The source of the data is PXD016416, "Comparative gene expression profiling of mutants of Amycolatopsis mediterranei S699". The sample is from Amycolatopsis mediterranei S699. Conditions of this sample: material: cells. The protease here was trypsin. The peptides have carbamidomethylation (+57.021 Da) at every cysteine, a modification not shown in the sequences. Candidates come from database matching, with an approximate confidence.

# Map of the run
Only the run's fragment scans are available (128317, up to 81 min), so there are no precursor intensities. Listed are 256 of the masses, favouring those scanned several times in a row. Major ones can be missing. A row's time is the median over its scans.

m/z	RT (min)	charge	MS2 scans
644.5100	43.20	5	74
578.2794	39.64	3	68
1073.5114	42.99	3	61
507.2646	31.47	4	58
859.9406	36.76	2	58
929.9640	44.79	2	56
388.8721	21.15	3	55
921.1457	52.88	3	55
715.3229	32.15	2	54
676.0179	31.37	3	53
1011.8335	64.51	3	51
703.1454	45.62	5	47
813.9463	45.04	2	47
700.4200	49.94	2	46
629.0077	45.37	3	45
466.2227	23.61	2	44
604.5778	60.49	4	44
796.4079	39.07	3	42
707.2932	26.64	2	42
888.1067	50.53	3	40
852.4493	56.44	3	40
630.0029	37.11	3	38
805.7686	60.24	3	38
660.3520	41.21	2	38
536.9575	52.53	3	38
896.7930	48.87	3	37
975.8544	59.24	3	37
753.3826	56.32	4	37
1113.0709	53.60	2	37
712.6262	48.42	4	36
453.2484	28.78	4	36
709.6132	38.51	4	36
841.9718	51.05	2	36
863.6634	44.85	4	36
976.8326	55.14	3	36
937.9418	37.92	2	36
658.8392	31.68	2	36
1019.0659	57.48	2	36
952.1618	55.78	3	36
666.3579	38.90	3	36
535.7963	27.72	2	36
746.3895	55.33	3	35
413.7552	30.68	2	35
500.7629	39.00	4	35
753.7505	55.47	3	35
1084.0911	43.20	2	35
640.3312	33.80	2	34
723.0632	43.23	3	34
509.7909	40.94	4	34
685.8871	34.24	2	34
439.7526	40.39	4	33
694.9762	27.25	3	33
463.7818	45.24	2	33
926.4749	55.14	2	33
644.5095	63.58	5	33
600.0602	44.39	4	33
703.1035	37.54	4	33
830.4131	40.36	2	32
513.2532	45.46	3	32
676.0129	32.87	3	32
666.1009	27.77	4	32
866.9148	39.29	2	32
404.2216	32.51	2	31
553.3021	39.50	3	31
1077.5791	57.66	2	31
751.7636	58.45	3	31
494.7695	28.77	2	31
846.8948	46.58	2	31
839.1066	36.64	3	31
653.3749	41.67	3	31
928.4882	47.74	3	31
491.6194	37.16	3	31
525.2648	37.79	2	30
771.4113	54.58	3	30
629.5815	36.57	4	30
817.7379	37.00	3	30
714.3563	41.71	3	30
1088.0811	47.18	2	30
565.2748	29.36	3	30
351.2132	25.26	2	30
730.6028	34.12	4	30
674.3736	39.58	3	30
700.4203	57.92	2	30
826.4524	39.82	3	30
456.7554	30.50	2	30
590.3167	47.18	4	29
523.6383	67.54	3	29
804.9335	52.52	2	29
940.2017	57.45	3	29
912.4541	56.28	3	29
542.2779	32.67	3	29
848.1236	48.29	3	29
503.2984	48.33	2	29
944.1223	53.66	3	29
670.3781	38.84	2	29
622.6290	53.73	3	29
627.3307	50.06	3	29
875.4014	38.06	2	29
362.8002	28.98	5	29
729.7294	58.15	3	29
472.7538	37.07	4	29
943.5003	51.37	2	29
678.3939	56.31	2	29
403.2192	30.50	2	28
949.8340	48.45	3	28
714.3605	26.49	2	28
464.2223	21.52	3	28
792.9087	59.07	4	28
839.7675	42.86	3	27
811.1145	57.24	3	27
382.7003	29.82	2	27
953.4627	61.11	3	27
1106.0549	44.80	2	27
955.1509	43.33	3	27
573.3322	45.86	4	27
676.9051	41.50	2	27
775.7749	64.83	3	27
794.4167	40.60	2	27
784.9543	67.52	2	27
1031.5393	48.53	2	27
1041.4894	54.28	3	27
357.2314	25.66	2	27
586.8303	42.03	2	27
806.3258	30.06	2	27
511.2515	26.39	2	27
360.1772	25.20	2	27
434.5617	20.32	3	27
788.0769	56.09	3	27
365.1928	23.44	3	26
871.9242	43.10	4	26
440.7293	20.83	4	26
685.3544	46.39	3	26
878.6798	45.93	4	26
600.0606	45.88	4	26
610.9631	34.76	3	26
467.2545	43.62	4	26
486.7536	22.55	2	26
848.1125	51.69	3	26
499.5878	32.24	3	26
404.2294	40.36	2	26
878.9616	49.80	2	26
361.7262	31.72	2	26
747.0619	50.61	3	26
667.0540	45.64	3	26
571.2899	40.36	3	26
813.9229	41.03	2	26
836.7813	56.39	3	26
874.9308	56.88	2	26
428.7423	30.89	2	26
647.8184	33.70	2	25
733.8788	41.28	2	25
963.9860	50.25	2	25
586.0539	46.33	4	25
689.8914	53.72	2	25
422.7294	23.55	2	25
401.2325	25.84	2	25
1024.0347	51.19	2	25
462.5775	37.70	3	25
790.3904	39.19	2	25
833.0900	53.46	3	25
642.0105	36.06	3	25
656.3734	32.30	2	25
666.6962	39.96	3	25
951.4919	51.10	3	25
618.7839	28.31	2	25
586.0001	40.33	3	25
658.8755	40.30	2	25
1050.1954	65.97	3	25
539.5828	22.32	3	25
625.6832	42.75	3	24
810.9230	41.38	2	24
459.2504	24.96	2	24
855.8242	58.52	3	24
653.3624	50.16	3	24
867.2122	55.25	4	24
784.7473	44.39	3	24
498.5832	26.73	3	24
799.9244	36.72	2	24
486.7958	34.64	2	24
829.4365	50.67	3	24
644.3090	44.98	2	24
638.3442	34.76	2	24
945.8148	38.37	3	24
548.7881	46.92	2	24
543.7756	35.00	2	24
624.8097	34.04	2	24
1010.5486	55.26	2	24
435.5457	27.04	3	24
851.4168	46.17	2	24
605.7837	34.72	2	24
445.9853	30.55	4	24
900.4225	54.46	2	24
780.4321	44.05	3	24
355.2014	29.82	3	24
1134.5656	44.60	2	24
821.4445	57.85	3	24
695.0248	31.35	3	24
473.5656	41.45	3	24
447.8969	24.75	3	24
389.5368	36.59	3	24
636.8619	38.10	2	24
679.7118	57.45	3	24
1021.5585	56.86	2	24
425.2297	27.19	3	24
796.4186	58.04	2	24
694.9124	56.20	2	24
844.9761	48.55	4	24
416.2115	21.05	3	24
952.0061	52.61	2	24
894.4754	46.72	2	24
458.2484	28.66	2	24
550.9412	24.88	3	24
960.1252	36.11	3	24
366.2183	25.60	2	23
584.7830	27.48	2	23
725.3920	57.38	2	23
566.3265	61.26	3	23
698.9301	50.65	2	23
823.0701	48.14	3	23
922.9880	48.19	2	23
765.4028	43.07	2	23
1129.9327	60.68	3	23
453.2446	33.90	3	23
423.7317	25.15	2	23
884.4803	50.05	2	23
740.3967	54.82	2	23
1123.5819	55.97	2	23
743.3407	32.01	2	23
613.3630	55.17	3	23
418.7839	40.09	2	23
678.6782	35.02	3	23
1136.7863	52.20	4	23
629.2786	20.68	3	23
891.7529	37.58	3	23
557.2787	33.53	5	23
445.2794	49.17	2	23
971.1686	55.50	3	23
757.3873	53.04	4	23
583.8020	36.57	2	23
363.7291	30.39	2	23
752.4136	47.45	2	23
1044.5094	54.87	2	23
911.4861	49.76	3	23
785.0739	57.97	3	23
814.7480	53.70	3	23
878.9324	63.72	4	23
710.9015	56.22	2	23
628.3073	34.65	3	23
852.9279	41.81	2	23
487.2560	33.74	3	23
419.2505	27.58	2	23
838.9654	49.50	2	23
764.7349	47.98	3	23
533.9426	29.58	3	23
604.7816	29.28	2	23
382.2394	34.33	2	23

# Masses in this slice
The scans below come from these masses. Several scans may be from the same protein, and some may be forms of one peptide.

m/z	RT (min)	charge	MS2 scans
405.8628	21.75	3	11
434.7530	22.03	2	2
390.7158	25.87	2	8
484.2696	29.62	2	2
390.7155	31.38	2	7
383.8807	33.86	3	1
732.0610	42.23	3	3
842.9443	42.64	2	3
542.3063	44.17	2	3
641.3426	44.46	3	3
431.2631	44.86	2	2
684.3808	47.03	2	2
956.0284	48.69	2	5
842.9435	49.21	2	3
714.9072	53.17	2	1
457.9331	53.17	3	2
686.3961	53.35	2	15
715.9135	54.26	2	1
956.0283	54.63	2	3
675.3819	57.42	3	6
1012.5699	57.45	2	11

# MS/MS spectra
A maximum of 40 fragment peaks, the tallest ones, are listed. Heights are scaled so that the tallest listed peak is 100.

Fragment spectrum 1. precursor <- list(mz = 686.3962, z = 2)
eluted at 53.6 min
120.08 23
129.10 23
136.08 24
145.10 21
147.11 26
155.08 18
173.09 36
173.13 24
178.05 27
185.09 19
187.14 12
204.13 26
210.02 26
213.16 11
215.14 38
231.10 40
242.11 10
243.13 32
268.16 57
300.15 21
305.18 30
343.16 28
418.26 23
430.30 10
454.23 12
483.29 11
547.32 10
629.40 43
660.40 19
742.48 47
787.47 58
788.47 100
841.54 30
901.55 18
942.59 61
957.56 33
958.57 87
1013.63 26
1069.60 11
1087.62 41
Possible peptides:
1) ATLEGLGAIQLTGK	very strong
Peak assignments:
- 147.11: y1
- 204.13: y2
- 305.18: y3
- 418.26: y4
- 787.47: y8
- 957.56: y10
- 173.09: b2
- 129.10: y1-H2O
- 155.08: b2-H2O
- 268.16: b3-H2O
- 454.23: b5-H2O
- 145.10: a2
- 300.15: internal LEG

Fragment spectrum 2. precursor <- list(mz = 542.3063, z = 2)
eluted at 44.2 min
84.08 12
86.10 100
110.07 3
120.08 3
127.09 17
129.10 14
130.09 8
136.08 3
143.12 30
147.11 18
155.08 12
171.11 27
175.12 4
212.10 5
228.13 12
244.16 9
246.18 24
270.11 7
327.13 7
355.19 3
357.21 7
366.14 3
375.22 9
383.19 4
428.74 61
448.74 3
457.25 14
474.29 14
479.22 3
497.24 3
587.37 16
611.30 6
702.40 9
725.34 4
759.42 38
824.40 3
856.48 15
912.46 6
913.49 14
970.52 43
Possible peptides:
1) LGGPGDIVEVK	very strong
Peak assignments:
- 147.11: y1
- 246.18: y2
- 375.22: y3
- 474.29: y4
- 587.37: y5
- 702.40: y6
- 759.42: y7
- 856.48: y8
- 428.74: y8++
- 913.49: y9
- 457.25: y9++
- 970.52: y10
- 171.11: b2
- 228.13: b3
- 497.24: b6
- 129.10: y1-H2O
- 130.09: y1-NH3
- 357.21: y3-H2O
- 448.74: y9-NH3++
- 479.22: b6-H2O
- 143.12: a2
- 127.09: internal GP-CO
- 155.08: internal GP
- 212.10: internal GGP
- 270.11: internal PGD
- 327.13: internal GPGD
- 383.19: internal PGDI
- 611.30: internal PGDIVE
- 84.08: imm. K-NH3
- 86.10: imm. L/I

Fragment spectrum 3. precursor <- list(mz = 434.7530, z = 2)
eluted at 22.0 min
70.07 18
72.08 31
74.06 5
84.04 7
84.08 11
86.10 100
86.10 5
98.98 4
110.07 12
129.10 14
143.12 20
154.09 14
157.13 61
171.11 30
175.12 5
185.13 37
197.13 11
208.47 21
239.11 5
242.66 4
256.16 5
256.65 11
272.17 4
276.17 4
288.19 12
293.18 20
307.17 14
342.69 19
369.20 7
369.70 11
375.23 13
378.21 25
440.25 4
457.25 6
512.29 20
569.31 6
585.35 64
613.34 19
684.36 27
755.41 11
Possible peptides:
1) LAATHVTR	very strong
Peak assignments:
- 175.12: y1
- 276.17: y2
- 375.23: y3
- 512.29: y4
- 256.65: y4++
- 613.34: y5
- 307.17: y5++
- 342.69: y6++
- 755.41: y7
- 378.21: y7++
- 185.13: b2
- 256.16: b3
- 369.20: y7-H2O++
- 369.70: y7-NH3++
- 157.13: a2
- 239.11: internal TH
- 72.08: imm. V
- 74.06: imm. T
- 86.10: imm. L/I
- 110.07: imm. H

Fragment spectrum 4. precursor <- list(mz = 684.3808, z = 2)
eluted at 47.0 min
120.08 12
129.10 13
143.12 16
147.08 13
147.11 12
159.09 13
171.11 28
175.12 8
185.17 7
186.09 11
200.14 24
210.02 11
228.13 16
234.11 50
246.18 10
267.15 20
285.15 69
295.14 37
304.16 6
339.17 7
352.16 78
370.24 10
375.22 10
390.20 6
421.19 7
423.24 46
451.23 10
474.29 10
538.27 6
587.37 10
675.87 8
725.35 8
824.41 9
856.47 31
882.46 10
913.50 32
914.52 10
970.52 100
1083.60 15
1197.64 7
Relative to scan 2, this peptide measures about 284.15 Da heavier. The peaks in common include scan 2's y1, y2, y3, y4, y5, y8, y9 and y10.
Possible peptides:
1) VANLGGPGDIVEVK	very strong
Peak assignments:
- 147.11: y1
- 246.18: y2
- 375.22: y3
- 474.29: y4
- 587.37: y5
- 856.47: y8
- 913.50: y9
- 970.52: y10
- 1083.60: y11
- 1197.64: y12
- 171.11: b2
- 285.15: b3
- 129.10: y1-H2O
- 143.12: a2
- 675.87: precursor-NH3++
- 186.09: internal AN
- 200.14: internal NL-CO
- 228.13: internal NL

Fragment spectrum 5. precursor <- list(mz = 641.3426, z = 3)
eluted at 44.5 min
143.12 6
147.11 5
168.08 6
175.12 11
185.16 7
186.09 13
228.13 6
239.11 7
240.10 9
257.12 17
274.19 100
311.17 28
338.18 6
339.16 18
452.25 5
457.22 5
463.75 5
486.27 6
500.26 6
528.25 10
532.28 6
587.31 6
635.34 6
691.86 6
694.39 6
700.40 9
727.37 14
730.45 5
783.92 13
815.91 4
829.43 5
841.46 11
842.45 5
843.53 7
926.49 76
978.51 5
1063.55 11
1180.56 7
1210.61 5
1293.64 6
Possible peptides:
1) QGAVLATAFHPELTPDVR	very strong
Peak assignments:
- 175.12: y1
- 274.19: y2
- 486.27: y4
- 587.31: y5
- 700.40: y6
- 829.43: y7
- 926.49: y8
- 463.75: y8++
- 1063.55: y9
- 532.28: y9++
- 1210.61: y10
- 691.86: y12++
- 727.37: y13++
- 783.92: y14++
- 186.09: b2
- 257.12: b3
- 168.08: b2-H2O
- 239.11: b3-H2O
- 240.10: b3-NH3
- 338.18: b4-H2O
- 339.16: b4-NH3
- 452.25: b5-NH3
- 694.39: b8-H2O
- 841.46: b9-H2O
- 842.45: b9-NH3
- 978.51: b10-H2O
- 815.91: b16-H2O++
- 635.34: precursor-H2O+++
- 228.13: internal GAV
- 457.22: internal TAFH

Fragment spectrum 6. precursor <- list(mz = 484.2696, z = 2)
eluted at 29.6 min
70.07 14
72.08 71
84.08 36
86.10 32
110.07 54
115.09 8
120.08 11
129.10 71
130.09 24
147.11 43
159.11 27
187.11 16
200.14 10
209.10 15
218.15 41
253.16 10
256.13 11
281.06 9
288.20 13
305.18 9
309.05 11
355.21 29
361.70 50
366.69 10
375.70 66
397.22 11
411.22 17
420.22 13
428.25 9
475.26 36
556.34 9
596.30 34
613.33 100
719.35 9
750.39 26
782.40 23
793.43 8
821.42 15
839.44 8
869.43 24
Possible peptides:
1) IRDLDHAK	strong
Peak assignments:
- 147.11: y1
- 218.15: y2
- 355.21: y3
- 613.33: b5
- 750.39: b6
- 375.70: b6++
- 821.42: b7
- 411.22: b7++
- 129.10: y1-H2O
- 130.09: y1-NH3
- 200.14: y2-H2O
- 253.16: b2-NH3
- 596.30: b5-NH3
- 366.69: b6-H2O++
- 793.43: a7
- 475.26: precursor-H2O++
- 209.10: internal HA
- 84.08: imm. K-NH3
- 86.10: imm. L/I
- 110.07: imm. H

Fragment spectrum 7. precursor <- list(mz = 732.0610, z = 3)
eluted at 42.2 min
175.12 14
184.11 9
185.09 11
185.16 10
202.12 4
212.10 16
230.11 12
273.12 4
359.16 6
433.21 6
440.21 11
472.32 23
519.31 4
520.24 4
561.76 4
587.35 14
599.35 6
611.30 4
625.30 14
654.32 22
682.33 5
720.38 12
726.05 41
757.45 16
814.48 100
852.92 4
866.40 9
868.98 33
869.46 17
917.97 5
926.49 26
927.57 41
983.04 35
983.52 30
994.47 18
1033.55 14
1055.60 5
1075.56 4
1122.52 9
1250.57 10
Possible peptides:
1) QTLDGRPDQQQLGGLDVVVR	very strong
Peak assignments:
- 175.12: y1
- 472.32: y4
- 587.35: y5
- 757.45: y7
- 814.48: y8
- 927.57: y9
- 1055.60: y10
- 868.98: y16++
- 926.49: y17++
- 983.04: y18++
- 1033.55: y19++
- 230.11: b2
- 519.31: y10-H2O++
- 917.97: y17-NH3++
- 212.10: b2-H2O
- 440.21: b4-H2O
- 654.32: b6-NH3
- 866.40: b8-NH3
- 433.21: b8-H2O++
- 994.47: b9-NH3
- 1122.52: b10-NH3
- 561.76: b10-NH3++
- 1250.57: b11-NH3
- 625.30: b11-H2O++
- 682.33: b12-NH3++
- 852.92: b16-H2O++
- 202.12: a2
- 726.05: precursor-H2O+++

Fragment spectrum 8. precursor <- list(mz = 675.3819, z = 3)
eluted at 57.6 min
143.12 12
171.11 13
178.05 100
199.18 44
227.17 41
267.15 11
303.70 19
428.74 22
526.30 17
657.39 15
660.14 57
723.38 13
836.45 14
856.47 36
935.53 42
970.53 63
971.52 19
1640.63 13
Possible peptides:
1) IILTTDVANLGGPGDIVEVK	weak
Peak assignments:
- 856.47: y8
- 428.74: y8++
- 227.17: b2
- 657.39: b6
- 199.18: a2
- 143.12: internal VA-CO
- 171.11: internal VA

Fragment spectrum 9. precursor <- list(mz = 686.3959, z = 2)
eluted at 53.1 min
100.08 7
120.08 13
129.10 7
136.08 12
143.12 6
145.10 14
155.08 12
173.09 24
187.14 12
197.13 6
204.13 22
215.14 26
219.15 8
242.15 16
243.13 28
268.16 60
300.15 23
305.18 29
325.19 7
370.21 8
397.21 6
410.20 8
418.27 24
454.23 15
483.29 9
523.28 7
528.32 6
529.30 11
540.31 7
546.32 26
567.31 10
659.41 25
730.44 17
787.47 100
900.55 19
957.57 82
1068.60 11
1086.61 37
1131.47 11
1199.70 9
Same precursor as scan 1. Shared peaks include that scan's b2, y2, y3, y4, y8 and y10.
Possible peptides:
1) ATLEGLGAIQLTGK	very strong
Peak assignments:
- 204.13: y2
- 305.18: y3
- 418.27: y4
- 546.32: y5
- 659.41: y6
- 730.44: y7
- 787.47: y8
- 900.55: y9
- 957.57: y10
- 1086.61: y11
- 1199.70: y12
- 173.09: b2
- 129.10: y1-H2O
- 528.32: y5-H2O
- 529.30: y5-NH3
- 1068.60: y11-H2O
- 155.08: b2-H2O
- 268.16: b3-H2O
- 397.21: b4-H2O
- 454.23: b5-H2O
- 567.31: b6-H2O
- 145.10: a2
- 187.14: internal TL-CO
- 197.13: internal TL-H2O
- 215.14: internal TL
- 242.15: internal IQ
- 243.13: internal LE
- 300.15: internal LEG
- 370.21: internal GAIQ

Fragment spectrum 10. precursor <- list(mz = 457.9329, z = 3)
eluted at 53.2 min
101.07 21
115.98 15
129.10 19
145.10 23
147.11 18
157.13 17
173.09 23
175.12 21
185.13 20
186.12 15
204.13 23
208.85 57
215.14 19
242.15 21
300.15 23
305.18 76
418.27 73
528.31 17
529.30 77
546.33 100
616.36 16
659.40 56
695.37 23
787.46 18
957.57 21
The same neutral mass as scan 9, in a different charge state and at about the same time. Shared peaks include scan 9's b2, y2, y3, y4, y5, y6, y8 and y10.
Possible peptides:
1) ATLEGLGAIQLTGK	very strong
Peak assignments:
- 147.11: y1
- 204.13: y2
- 305.18: y3
- 418.27: y4
- 546.33: y5
- 659.40: y6
- 787.46: y8
- 957.57: y10
- 173.09: b2
- 129.10: y1-H2O
- 186.12: y2-H2O
- 528.31: y5-H2O
- 529.30: y5-NH3
- 695.37: b8-H2O
- 145.10: a2
- 157.13: internal AI-CO
- 185.13: internal AI
- 215.14: internal TL
- 242.15: internal IQ
- 300.15: internal LEG
- 101.07: imm. Q

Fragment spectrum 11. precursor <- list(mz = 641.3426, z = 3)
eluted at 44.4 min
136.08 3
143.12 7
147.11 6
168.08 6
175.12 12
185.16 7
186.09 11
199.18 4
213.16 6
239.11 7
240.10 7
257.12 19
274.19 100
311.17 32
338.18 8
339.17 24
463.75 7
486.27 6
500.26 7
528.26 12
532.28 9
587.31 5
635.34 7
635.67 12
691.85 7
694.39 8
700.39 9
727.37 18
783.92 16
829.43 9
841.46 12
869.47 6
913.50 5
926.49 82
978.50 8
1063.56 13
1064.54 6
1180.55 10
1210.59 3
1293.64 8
Same precursor as scan 5 and at about the same time. Shared peaks include scan 5's y7, y8, y8++, y9, y9++, y12++, y13++ and y14++.
Possible peptides:
1) QGAVLATAFHPELTPDVR	very strong
Peak assignments:
- 175.12: y1
- 274.19: y2
- 486.27: y4
- 587.31: y5
- 700.39: y6
- 829.43: y7
- 926.49: y8
- 463.75: y8++
- 1063.56: y9
- 532.28: y9++
- 691.85: y12++
- 727.37: y13++
- 783.92: y14++
- 186.09: b2
- 257.12: b3
- 168.08: b2-H2O
- 239.11: b3-H2O
- 240.10: b3-NH3
- 338.18: b4-H2O
- 339.17: b4-NH3
- 694.39: b8-H2O
- 841.46: b9-H2O
- 978.50: b10-H2O
- 635.34: precursor-H2O+++
- 635.67: precursor-NH3+++
- 185.16: internal VL-CO
- 213.16: internal VL

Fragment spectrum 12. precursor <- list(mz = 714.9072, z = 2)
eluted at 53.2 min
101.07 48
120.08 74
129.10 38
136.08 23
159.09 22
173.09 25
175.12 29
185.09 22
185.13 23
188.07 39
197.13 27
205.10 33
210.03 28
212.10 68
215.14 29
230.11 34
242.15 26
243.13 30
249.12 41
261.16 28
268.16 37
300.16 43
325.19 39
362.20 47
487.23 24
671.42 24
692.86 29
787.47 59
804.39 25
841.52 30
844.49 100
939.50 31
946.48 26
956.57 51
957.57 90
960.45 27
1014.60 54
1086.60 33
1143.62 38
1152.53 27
Possible peptides: no reliable match

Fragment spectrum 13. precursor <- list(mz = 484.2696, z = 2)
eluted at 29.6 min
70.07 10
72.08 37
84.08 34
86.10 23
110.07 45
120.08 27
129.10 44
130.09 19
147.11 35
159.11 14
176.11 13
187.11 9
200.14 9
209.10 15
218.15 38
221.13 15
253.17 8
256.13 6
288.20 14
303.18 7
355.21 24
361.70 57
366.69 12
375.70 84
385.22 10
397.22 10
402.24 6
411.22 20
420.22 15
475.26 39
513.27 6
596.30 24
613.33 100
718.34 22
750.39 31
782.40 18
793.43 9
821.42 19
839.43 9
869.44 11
The same precursor as scan 6 and at about the same time. Shared peaks include scan 6's b5, b6, b6++, b7, b7++, y1, y2 and y3.
Possible peptides:
1) IRDLDHAK	very strong
Peak assignments:
- 147.11: y1
- 218.15: y2
- 355.21: y3
- 385.22: b3
- 613.33: b5
- 750.39: b6
- 375.70: b6++
- 821.42: b7
- 411.22: b7++
- 129.10: y1-H2O
- 130.09: y1-NH3
- 200.14: y2-H2O
- 253.17: b2-NH3
- 596.30: b5-NH3
- 366.69: b6-H2O++
- 793.43: a7
- 475.26: precursor-H2O++
- 209.10: internal HA
- 84.08: imm. K-NH3
- 86.10: imm. L/I
- 110.07: imm. H

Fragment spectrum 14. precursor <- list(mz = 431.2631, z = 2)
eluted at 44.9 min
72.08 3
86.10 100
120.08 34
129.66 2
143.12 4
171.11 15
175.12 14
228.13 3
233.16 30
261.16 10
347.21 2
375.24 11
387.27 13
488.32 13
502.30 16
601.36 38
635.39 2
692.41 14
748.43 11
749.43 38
Possible peptides:
1) LFVDLVR	very strong
Peak assignments:
- 175.12: y1
- 387.27: y3
- 502.30: y4
- 601.36: y5
- 748.43: y6
- 261.16: b2
- 233.16: a2
- 72.08: imm. V
- 86.10: imm. L/I
- 120.08: imm. F
Looks chimeric with: LGGFLSLR/2 at m/z 431.76, with b2 171.11, b3 228.13, y3 375.24, y4 488.32, y5 635.39, y6 692.41, y7 749.43

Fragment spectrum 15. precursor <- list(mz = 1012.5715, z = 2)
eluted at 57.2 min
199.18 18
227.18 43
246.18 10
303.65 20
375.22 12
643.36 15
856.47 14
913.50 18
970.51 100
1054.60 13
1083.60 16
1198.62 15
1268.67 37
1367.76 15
Relative to scan 4, this peptide measures about 656.38 Da heavier. Shared peaks include that scan's y2, y3, y8, y9, y10 and y11.
Possible peptides:
1) IILTTDVANLGGPGDIVEVK	strong
Peak assignments:
- 246.18: y2
- 375.22: y3
- 856.47: y8
- 913.50: y9
- 970.51: y10
- 1083.60: y11
- 1268.67: y13
- 1367.76: y14
- 227.18: b2
- 1054.60: b10
- 199.18: a2

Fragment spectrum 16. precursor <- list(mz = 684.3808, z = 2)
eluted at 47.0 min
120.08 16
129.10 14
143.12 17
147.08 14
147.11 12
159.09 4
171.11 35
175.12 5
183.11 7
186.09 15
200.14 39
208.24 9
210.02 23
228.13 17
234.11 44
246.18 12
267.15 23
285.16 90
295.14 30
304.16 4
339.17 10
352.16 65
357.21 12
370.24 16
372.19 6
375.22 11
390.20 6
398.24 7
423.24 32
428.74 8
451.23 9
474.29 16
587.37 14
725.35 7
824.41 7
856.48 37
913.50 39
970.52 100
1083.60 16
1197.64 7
The same precursor as scan 4 and at about the same time. The peaks in common include that scan's y3, y4, y5, y8, y9, y10, y11 and y12.
Possible peptides:
1) VANLGGPGDIVEVK	very strong
Peak assignments:
- 147.11: y1
- 246.18: y2
- 375.22: y3
- 474.29: y4
- 587.37: y5
- 856.48: y8
- 428.74: y8++
- 913.50: y9
- 970.52: y10
- 1083.60: y11
- 1197.64: y12
- 171.11: b2
- 285.16: b3
- 398.24: b4
- 129.10: y1-H2O
- 357.21: y3-H2O
- 143.12: a2
- 370.24: a4
- 186.09: internal AN
- 200.14: internal NL-CO
- 228.13: internal NL

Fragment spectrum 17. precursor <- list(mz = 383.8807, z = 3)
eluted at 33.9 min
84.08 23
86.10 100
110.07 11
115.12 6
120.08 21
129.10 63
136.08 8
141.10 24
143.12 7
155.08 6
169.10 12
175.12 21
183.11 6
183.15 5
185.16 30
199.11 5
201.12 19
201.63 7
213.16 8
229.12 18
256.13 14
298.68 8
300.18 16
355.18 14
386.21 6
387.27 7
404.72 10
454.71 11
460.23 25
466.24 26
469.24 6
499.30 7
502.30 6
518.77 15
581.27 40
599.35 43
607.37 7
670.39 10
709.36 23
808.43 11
Possible peptides:
1) IVEVKDGYAR	very strong
Peak assignments:
- 175.12: y1
- 466.24: y4
- 581.27: y5
- 709.36: y6
- 355.18: y6++
- 808.43: y7
- 404.72: y7++
- 469.24: y8++
- 518.77: y9++
- 213.16: b2
- 460.23: y8-H2O++
- 185.16: a2
- 201.12: internal VE-CO
- 229.12: internal VE
- 84.08: imm. K-NH3
- 86.10: imm. L/I
- 136.08: imm. Y

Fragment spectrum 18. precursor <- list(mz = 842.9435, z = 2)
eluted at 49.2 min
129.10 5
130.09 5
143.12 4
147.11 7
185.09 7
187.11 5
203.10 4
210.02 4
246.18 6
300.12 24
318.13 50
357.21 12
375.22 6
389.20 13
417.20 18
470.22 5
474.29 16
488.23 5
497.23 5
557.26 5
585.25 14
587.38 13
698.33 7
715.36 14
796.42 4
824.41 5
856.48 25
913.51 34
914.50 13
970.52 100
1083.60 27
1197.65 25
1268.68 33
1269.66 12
Against scan 4, this peptide measures about 317.13 Da heavier. Shared peaks include that scan's y3, y4, y5, y8, y9, y10, y11 and y12. Moved by the same mass: that scan's b2 to 488.23 (b5 here).
Possible peptides:
1) TTDVANLGGPGDIVEVK	very strong
Peak assignments:
- 147.11: y1
- 246.18: y2
- 375.22: y3
- 474.29: y4
- 587.38: y5
- 856.48: y8
- 913.51: y9
- 970.52: y10
- 1083.60: y11
- 1197.65: y12
- 1268.68: y13
- 203.10: b2
- 318.13: b3
- 417.20: b4
- 488.23: b5
- 715.36: b7
- 129.10: y1-H2O
- 130.09: y1-NH3
- 357.21: y3-H2O
- 185.09: b2-H2O
- 300.12: b3-H2O
- 470.22: b5-H2O
- 585.25: b6-NH3
- 698.33: b7-NH3
- 389.20: a4

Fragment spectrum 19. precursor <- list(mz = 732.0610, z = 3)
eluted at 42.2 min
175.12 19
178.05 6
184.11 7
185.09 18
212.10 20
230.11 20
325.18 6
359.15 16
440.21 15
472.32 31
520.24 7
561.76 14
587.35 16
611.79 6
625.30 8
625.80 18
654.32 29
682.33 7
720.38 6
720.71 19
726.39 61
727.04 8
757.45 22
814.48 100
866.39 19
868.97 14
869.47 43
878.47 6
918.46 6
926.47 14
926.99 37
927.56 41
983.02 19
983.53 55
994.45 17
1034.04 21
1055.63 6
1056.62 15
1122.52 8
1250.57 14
Same precursor as scan 7 and at about the same time. Recurring here: scan 7's y4, y5, y7, y8, y9, y16++, y17++ and y18++.
Possible peptides:
1) QTLDGRPDQQQLGGLDVVVR	very strong
Peak assignments:
- 175.12: y1
- 472.32: y4
- 587.35: y5
- 757.45: y7
- 814.48: y8
- 927.56: y9
- 1055.63: y10
- 868.97: y16++
- 926.47: y17++
- 983.02: y18++
- 230.11: b2
- 212.10: b2-H2O
- 325.18: b3-H2O
- 440.21: b4-H2O
- 654.32: b6-NH3
- 866.39: b8-NH3
- 994.45: b9-NH3
- 1122.52: b10-NH3
- 561.76: b10-NH3++
- 1250.57: b11-NH3
- 625.30: b11-H2O++
- 625.80: b11-NH3++
- 682.33: b12-NH3++
- 726.39: precursor-NH3+++

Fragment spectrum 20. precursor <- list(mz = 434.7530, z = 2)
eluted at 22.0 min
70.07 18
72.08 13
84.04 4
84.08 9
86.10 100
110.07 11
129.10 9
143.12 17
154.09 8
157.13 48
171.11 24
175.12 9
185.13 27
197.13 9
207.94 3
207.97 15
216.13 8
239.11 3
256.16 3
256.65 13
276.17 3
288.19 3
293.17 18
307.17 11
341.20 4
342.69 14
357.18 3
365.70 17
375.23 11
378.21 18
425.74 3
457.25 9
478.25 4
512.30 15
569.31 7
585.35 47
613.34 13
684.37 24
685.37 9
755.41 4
Same precursor as scan 3 and at about the same time. Shared peaks include scan 3's y3, y4, y4++, y5, y5++, y6++, y7 and y7++.
Possible peptides:
1) LAATHVTR	very strong
Peak assignments:
- 175.12: y1
- 276.17: y2
- 375.23: y3
- 512.30: y4
- 256.65: y4++
- 613.34: y5
- 307.17: y5++
- 684.37: y6
- 342.69: y6++
- 755.41: y7
- 378.21: y7++
- 185.13: b2
- 256.16: b3
- 157.13: a2
- 425.74: precursor-H2O++
- 239.11: internal TH
- 72.08: imm. V
- 86.10: imm. L/I
- 110.07: imm. H

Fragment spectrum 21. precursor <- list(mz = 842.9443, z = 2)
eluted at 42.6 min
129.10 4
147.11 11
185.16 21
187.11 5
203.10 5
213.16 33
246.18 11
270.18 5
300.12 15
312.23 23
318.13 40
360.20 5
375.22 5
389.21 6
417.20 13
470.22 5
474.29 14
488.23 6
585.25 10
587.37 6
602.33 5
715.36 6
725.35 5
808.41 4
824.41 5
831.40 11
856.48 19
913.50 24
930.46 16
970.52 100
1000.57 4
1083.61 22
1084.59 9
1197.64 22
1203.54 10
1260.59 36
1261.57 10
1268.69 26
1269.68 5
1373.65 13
The same precursor as scan 18, but 7 min earlier. Shared peaks include that scan's y4, y5, y8, y9, y10, y11, y12 and y13.
Possible peptides:
1) TTDVANLGGPGDIVEVK	very strong
Peak assignments:
- 147.11: y1
- 246.18: y2
- 375.22: y3
- 474.29: y4
- 587.37: y5
- 856.48: y8
- 913.50: y9
- 970.52: y10
- 1083.61: y11
- 1197.64: y12
- 1268.69: y13
- 203.10: b2
- 318.13: b3
- 417.20: b4
- 488.23: b5
- 715.36: b7
- 129.10: y1-H2O
- 300.12: b3-H2O
- 470.22: b5-H2O
- 585.25: b6-NH3
- 185.16: internal IV-CO
- 213.16: internal IV

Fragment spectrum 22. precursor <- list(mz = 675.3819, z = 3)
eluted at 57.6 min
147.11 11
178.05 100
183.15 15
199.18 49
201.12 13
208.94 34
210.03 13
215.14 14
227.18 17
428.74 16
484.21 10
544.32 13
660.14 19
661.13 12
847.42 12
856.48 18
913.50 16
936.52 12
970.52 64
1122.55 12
The same neutral mass as scan 15, in a different charge state and at about the same time. Shared peaks include that scan's b2, y8, y9 and y10.
Possible peptides:
1) IILTTDVANLGGPGDIVEVK	strong
Peak assignments:
- 147.11: y1
- 856.48: y8
- 428.74: y8++
- 913.50: y9
- 970.52: y10
- 227.18: b2
- 199.18: a2
- 215.14: internal LT

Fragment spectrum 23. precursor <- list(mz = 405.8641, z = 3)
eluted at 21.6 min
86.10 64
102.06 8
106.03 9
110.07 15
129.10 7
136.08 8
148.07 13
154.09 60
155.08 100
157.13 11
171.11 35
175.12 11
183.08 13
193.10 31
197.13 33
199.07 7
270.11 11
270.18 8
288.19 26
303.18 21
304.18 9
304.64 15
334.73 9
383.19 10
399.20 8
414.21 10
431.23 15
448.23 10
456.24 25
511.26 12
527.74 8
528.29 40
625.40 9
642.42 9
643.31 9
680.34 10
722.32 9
Possible peptides: no reliable match

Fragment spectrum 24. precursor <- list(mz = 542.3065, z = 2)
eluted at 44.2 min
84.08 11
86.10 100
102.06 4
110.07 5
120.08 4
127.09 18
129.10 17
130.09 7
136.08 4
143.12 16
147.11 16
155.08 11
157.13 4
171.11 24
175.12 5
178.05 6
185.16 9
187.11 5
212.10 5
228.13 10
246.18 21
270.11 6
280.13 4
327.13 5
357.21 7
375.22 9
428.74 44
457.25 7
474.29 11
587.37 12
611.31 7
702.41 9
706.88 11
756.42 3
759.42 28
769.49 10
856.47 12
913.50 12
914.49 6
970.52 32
Same precursor as scan 2 and at about the same time. Shared peaks include scan 2's y5, y6, y7, y8, y8++, y9, y9++ and y10.
Possible peptides:
1) LGGPGDIVEVK	very strong
Peak assignments:
- 147.11: y1
- 246.18: y2
- 375.22: y3
- 474.29: y4
- 587.37: y5
- 702.41: y6
- 759.42: y7
- 856.47: y8
- 428.74: y8++
- 913.50: y9
- 457.25: y9++
- 970.52: y10
- 171.11: b2
- 228.13: b3
- 129.10: y1-H2O
- 130.09: y1-NH3
- 357.21: y3-H2O
- 143.12: a2
- 127.09: internal GP-CO
- 155.08: internal GP
- 212.10: internal GGP
- 270.11: internal PGD
- 327.13: internal GPGD
- 84.08: imm. K-NH3
- 86.10: imm. L/I
- 102.06: imm. E

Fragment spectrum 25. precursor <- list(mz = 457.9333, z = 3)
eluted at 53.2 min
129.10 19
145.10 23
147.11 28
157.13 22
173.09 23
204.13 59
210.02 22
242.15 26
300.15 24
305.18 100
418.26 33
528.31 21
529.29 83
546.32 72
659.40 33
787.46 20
The same neutral mass as scan 1, in a different charge state and at about the same time. Recurring here: scan 1's b2, y1, y2, y3, y4 and y8.
Possible peptides:
1) ATLEGLGAIQLTGK	very strong
Peak assignments:
- 147.11: y1
- 204.13: y2
- 305.18: y3
- 418.26: y4
- 546.32: y5
- 659.40: y6
- 787.46: y8
- 173.09: b2
- 129.10: y1-H2O
- 528.31: y5-H2O
- 529.29: y5-NH3
- 145.10: a2
- 242.15: internal IQ
- 300.15: internal LEG

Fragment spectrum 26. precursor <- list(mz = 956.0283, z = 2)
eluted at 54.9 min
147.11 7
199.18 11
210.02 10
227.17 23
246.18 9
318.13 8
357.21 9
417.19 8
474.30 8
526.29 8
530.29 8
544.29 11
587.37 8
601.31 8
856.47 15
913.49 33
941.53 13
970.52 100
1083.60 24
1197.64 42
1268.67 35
Compared with scan 22, the neutral mass is about 113.08 Da lighter. Recurring here: that scan's b2, y1, y8, y9 and y10.
Possible peptides:
1) ILTTDVANLGGPGDIVEVK	very strong
Peak assignments:
- 147.11: y1
- 246.18: y2
- 474.30: y4
- 587.37: y5
- 856.47: y8
- 913.49: y9
- 970.52: y10
- 1083.60: y11
- 1197.64: y12
- 1268.67: y13
- 227.17: b2
- 544.29: b5
- 941.53: b9
- 357.21: y3-H2O
- 526.29: b5-H2O
- 199.18: a2
- 318.13: internal TTD
- 417.19: internal TTDV

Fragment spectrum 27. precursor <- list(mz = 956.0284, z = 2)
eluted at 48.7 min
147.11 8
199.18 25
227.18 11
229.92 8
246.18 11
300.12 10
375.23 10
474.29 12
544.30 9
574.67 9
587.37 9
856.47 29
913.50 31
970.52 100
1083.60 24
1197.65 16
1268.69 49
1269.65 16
The same precursor as scan 26, but 6 min earlier. Shared peaks include scan 26's y4, y5, y8, y9, y10, y11, y12 and y13.
Possible peptides:
1) ILTTDVANLGGPGDIVEVK	very strong
Peak assignments:
- 147.11: y1
- 246.18: y2
- 375.23: y3
- 474.29: y4
- 587.37: y5
- 856.47: y8
- 913.50: y9
- 970.52: y10
- 1083.60: y11
- 1197.65: y12
- 1268.69: y13
- 227.18: b2
- 544.30: b5
- 199.18: a2

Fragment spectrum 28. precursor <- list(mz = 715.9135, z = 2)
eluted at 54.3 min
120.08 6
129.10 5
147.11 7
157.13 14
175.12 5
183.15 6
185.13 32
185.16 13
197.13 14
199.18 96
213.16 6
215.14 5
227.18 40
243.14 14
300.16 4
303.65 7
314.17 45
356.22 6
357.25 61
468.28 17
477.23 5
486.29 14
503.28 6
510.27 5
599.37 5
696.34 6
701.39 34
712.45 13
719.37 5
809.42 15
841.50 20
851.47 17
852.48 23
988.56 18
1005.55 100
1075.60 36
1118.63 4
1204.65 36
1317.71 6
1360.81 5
Possible peptides:
1) LLESFELLEPLK	very strong
Peak assignments:
- 147.11: y1
- 357.25: y3
- 486.29: y4
- 599.37: y5
- 712.45: y6
- 841.50: y7
- 988.56: y8
- 1075.60: y9
- 1204.65: y10
- 1317.71: y11
- 227.18: b2
- 356.22: b3
- 719.37: b6
- 129.10: y1-H2O
- 468.28: y4-H2O
- 199.18: a2
- 215.14: internal LE-CO
- 243.14: internal LE
- 477.23: internal LESF
- 120.08: imm. F
Looks chimeric with: LAELPVLWAYTR/2 at m/z 716.40, with y1 175.12, b2 185.13, b3 314.17, y4 510.27, y5 696.34, y8 1005.55, y9 1118.63

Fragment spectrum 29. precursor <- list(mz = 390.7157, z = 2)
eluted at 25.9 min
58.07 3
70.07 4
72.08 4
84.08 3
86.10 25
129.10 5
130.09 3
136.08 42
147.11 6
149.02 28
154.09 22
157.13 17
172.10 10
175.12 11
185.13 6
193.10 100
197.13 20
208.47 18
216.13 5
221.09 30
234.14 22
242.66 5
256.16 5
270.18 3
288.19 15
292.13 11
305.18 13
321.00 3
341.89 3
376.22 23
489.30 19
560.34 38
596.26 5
Possible peptides:
1) GYAIAASK	very strong
Peak assignments:
- 147.11: y1
- 234.14: y2
- 305.18: y3
- 376.22: y4
- 489.30: y5
- 560.34: y6
- 221.09: b2
- 292.13: b3
- 129.10: y1-H2O
- 130.09: y1-NH3
- 216.13: y2-H2O
- 193.10: a2
- 157.13: internal AI-CO
- 185.13: internal AI
- 256.16: internal AIA
- 84.08: imm. K-NH3
- 86.10: imm. L/I
- 136.08: imm. Y

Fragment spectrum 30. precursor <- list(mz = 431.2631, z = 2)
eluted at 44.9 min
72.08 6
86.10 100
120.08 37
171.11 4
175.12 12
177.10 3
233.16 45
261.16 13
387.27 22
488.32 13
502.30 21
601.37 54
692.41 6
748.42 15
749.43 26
The same precursor as scan 14 and at about the same time. Shared peaks include scan 14's b2, y1, y3, y4 and y5.
Possible peptides:
1) LFVDLVR	very strong
Peak assignments:
- 175.12: y1
- 387.27: y3
- 502.30: y4
- 601.37: y5
- 261.16: b2
- 233.16: a2
- 72.08: imm. V
- 86.10: imm. L/I
- 120.08: imm. F

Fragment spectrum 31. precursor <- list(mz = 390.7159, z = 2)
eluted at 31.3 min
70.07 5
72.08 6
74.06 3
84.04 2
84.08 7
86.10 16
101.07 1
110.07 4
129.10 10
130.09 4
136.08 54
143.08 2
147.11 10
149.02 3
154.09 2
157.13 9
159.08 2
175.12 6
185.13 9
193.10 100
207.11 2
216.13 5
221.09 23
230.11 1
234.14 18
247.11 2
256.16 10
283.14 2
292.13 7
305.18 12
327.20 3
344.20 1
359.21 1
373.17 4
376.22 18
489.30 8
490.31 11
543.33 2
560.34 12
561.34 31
Same precursor as scan 29, but 5 min later. Shared peaks include scan 29's b2, b3, y1, y2, y3, y4, y5 and y6.
Possible peptides:
1) GYAIAASK	very strong
Peak assignments:
- 147.11: y1
- 234.14: y2
- 305.18: y3
- 376.22: y4
- 489.30: y5
- 560.34: y6
- 221.09: b2
- 292.13: b3
- 129.10: y1-H2O
- 130.09: y1-NH3
- 216.13: y2-H2O
- 193.10: a2
- 143.08: internal AA
- 157.13: internal AI-CO
- 159.08: internal AS
- 185.13: internal AI
- 230.11: internal AAS
- 256.16: internal AIA
- 327.20: internal AIAA
- 84.08: imm. K-NH3
- 86.10: imm. L/I
- 136.08: imm. Y

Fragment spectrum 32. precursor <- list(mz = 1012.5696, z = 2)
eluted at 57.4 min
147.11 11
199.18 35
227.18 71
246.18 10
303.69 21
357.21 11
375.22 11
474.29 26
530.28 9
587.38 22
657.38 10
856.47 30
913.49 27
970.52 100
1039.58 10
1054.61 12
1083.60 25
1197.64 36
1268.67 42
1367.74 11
The same neutral mass as scan 22, in a different charge state and at about the same time. Shared peaks include that scan's b2, y1, y8, y9 and y10.
Possible peptides:
1) IILTTDVANLGGPGDIVEVK	very strong
Peak assignments:
- 147.11: y1
- 246.18: y2
- 375.22: y3
- 474.29: y4
- 587.38: y5
- 856.47: y8
- 913.49: y9
- 970.52: y10
- 1083.60: y11
- 1197.64: y12
- 1268.67: y13
- 1367.74: y14
- 227.18: b2
- 657.38: b6
- 1054.61: b10
- 357.21: y3-H2O
- 199.18: a2

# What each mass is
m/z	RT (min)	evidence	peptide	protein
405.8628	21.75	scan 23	unknown	-
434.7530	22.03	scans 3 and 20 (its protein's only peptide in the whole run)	LAATHVTR	Hydroxylase (A0A9R0NRM4) (rests on one peptide)
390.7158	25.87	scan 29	GYAIAASK	rplI
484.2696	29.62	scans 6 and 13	IRDLDHAK	rplI
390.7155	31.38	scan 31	GYAIAASK	rplI
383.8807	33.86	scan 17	IVEVKDGYAR	rplI
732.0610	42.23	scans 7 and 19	QTLDGRPDQQQLGGLDVVVR	pdxT
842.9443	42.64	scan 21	TTDVANLGGPGDIVEVK	rplI
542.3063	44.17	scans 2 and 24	LGGPGDIVEVK	rplI
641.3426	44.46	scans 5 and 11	QGAVLATAFHPELTPDVR	pdxT
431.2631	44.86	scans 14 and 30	LFVDLVR	pdxT
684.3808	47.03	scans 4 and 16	VANLGGPGDIVEVK	rplI
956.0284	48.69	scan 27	ILTTDVANLGGPGDIVEVK	rplI
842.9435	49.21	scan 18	TTDVANLGGPGDIVEVK	rplI
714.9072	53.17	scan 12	unknown	-
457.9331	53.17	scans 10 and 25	ATLEGLGAIQLTGK	rplI
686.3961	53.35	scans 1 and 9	ATLEGLGAIQLTGK	rplI
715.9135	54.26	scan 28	LLESFELLEPLK	pdxT
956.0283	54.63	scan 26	ILTTDVANLGGPGDIVEVK	rplI
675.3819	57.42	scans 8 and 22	IILTTDVANLGGPGDIVEVK	rplI
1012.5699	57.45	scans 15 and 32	IILTTDVANLGGPGDIVEVK	rplI

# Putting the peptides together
- Scans 1, 2, 4, 6, 9, 10, 13, 15, 16, 17, 18, 21, 22, 24, 25, 26, 27, 29, 31 and 32: 9 peptides of Large ribosomal subunit protein bL9 (rplI, A0A9R0P9W5). These scans cover residues 4-28, 35-42, 60-67 and 71-84 of its 154 residues. Scan 8 may belong here too.
- Scans 5, 7, 11, 14, 19, 28 and 30: 4 peptides of Pyridoxal 5'-phosphate synthase subunit PdxT (pdxT, A0A9R0P0C1). These scans cover residues 58-69, 91-110, 176-193 and 197-203 of its 206 residues.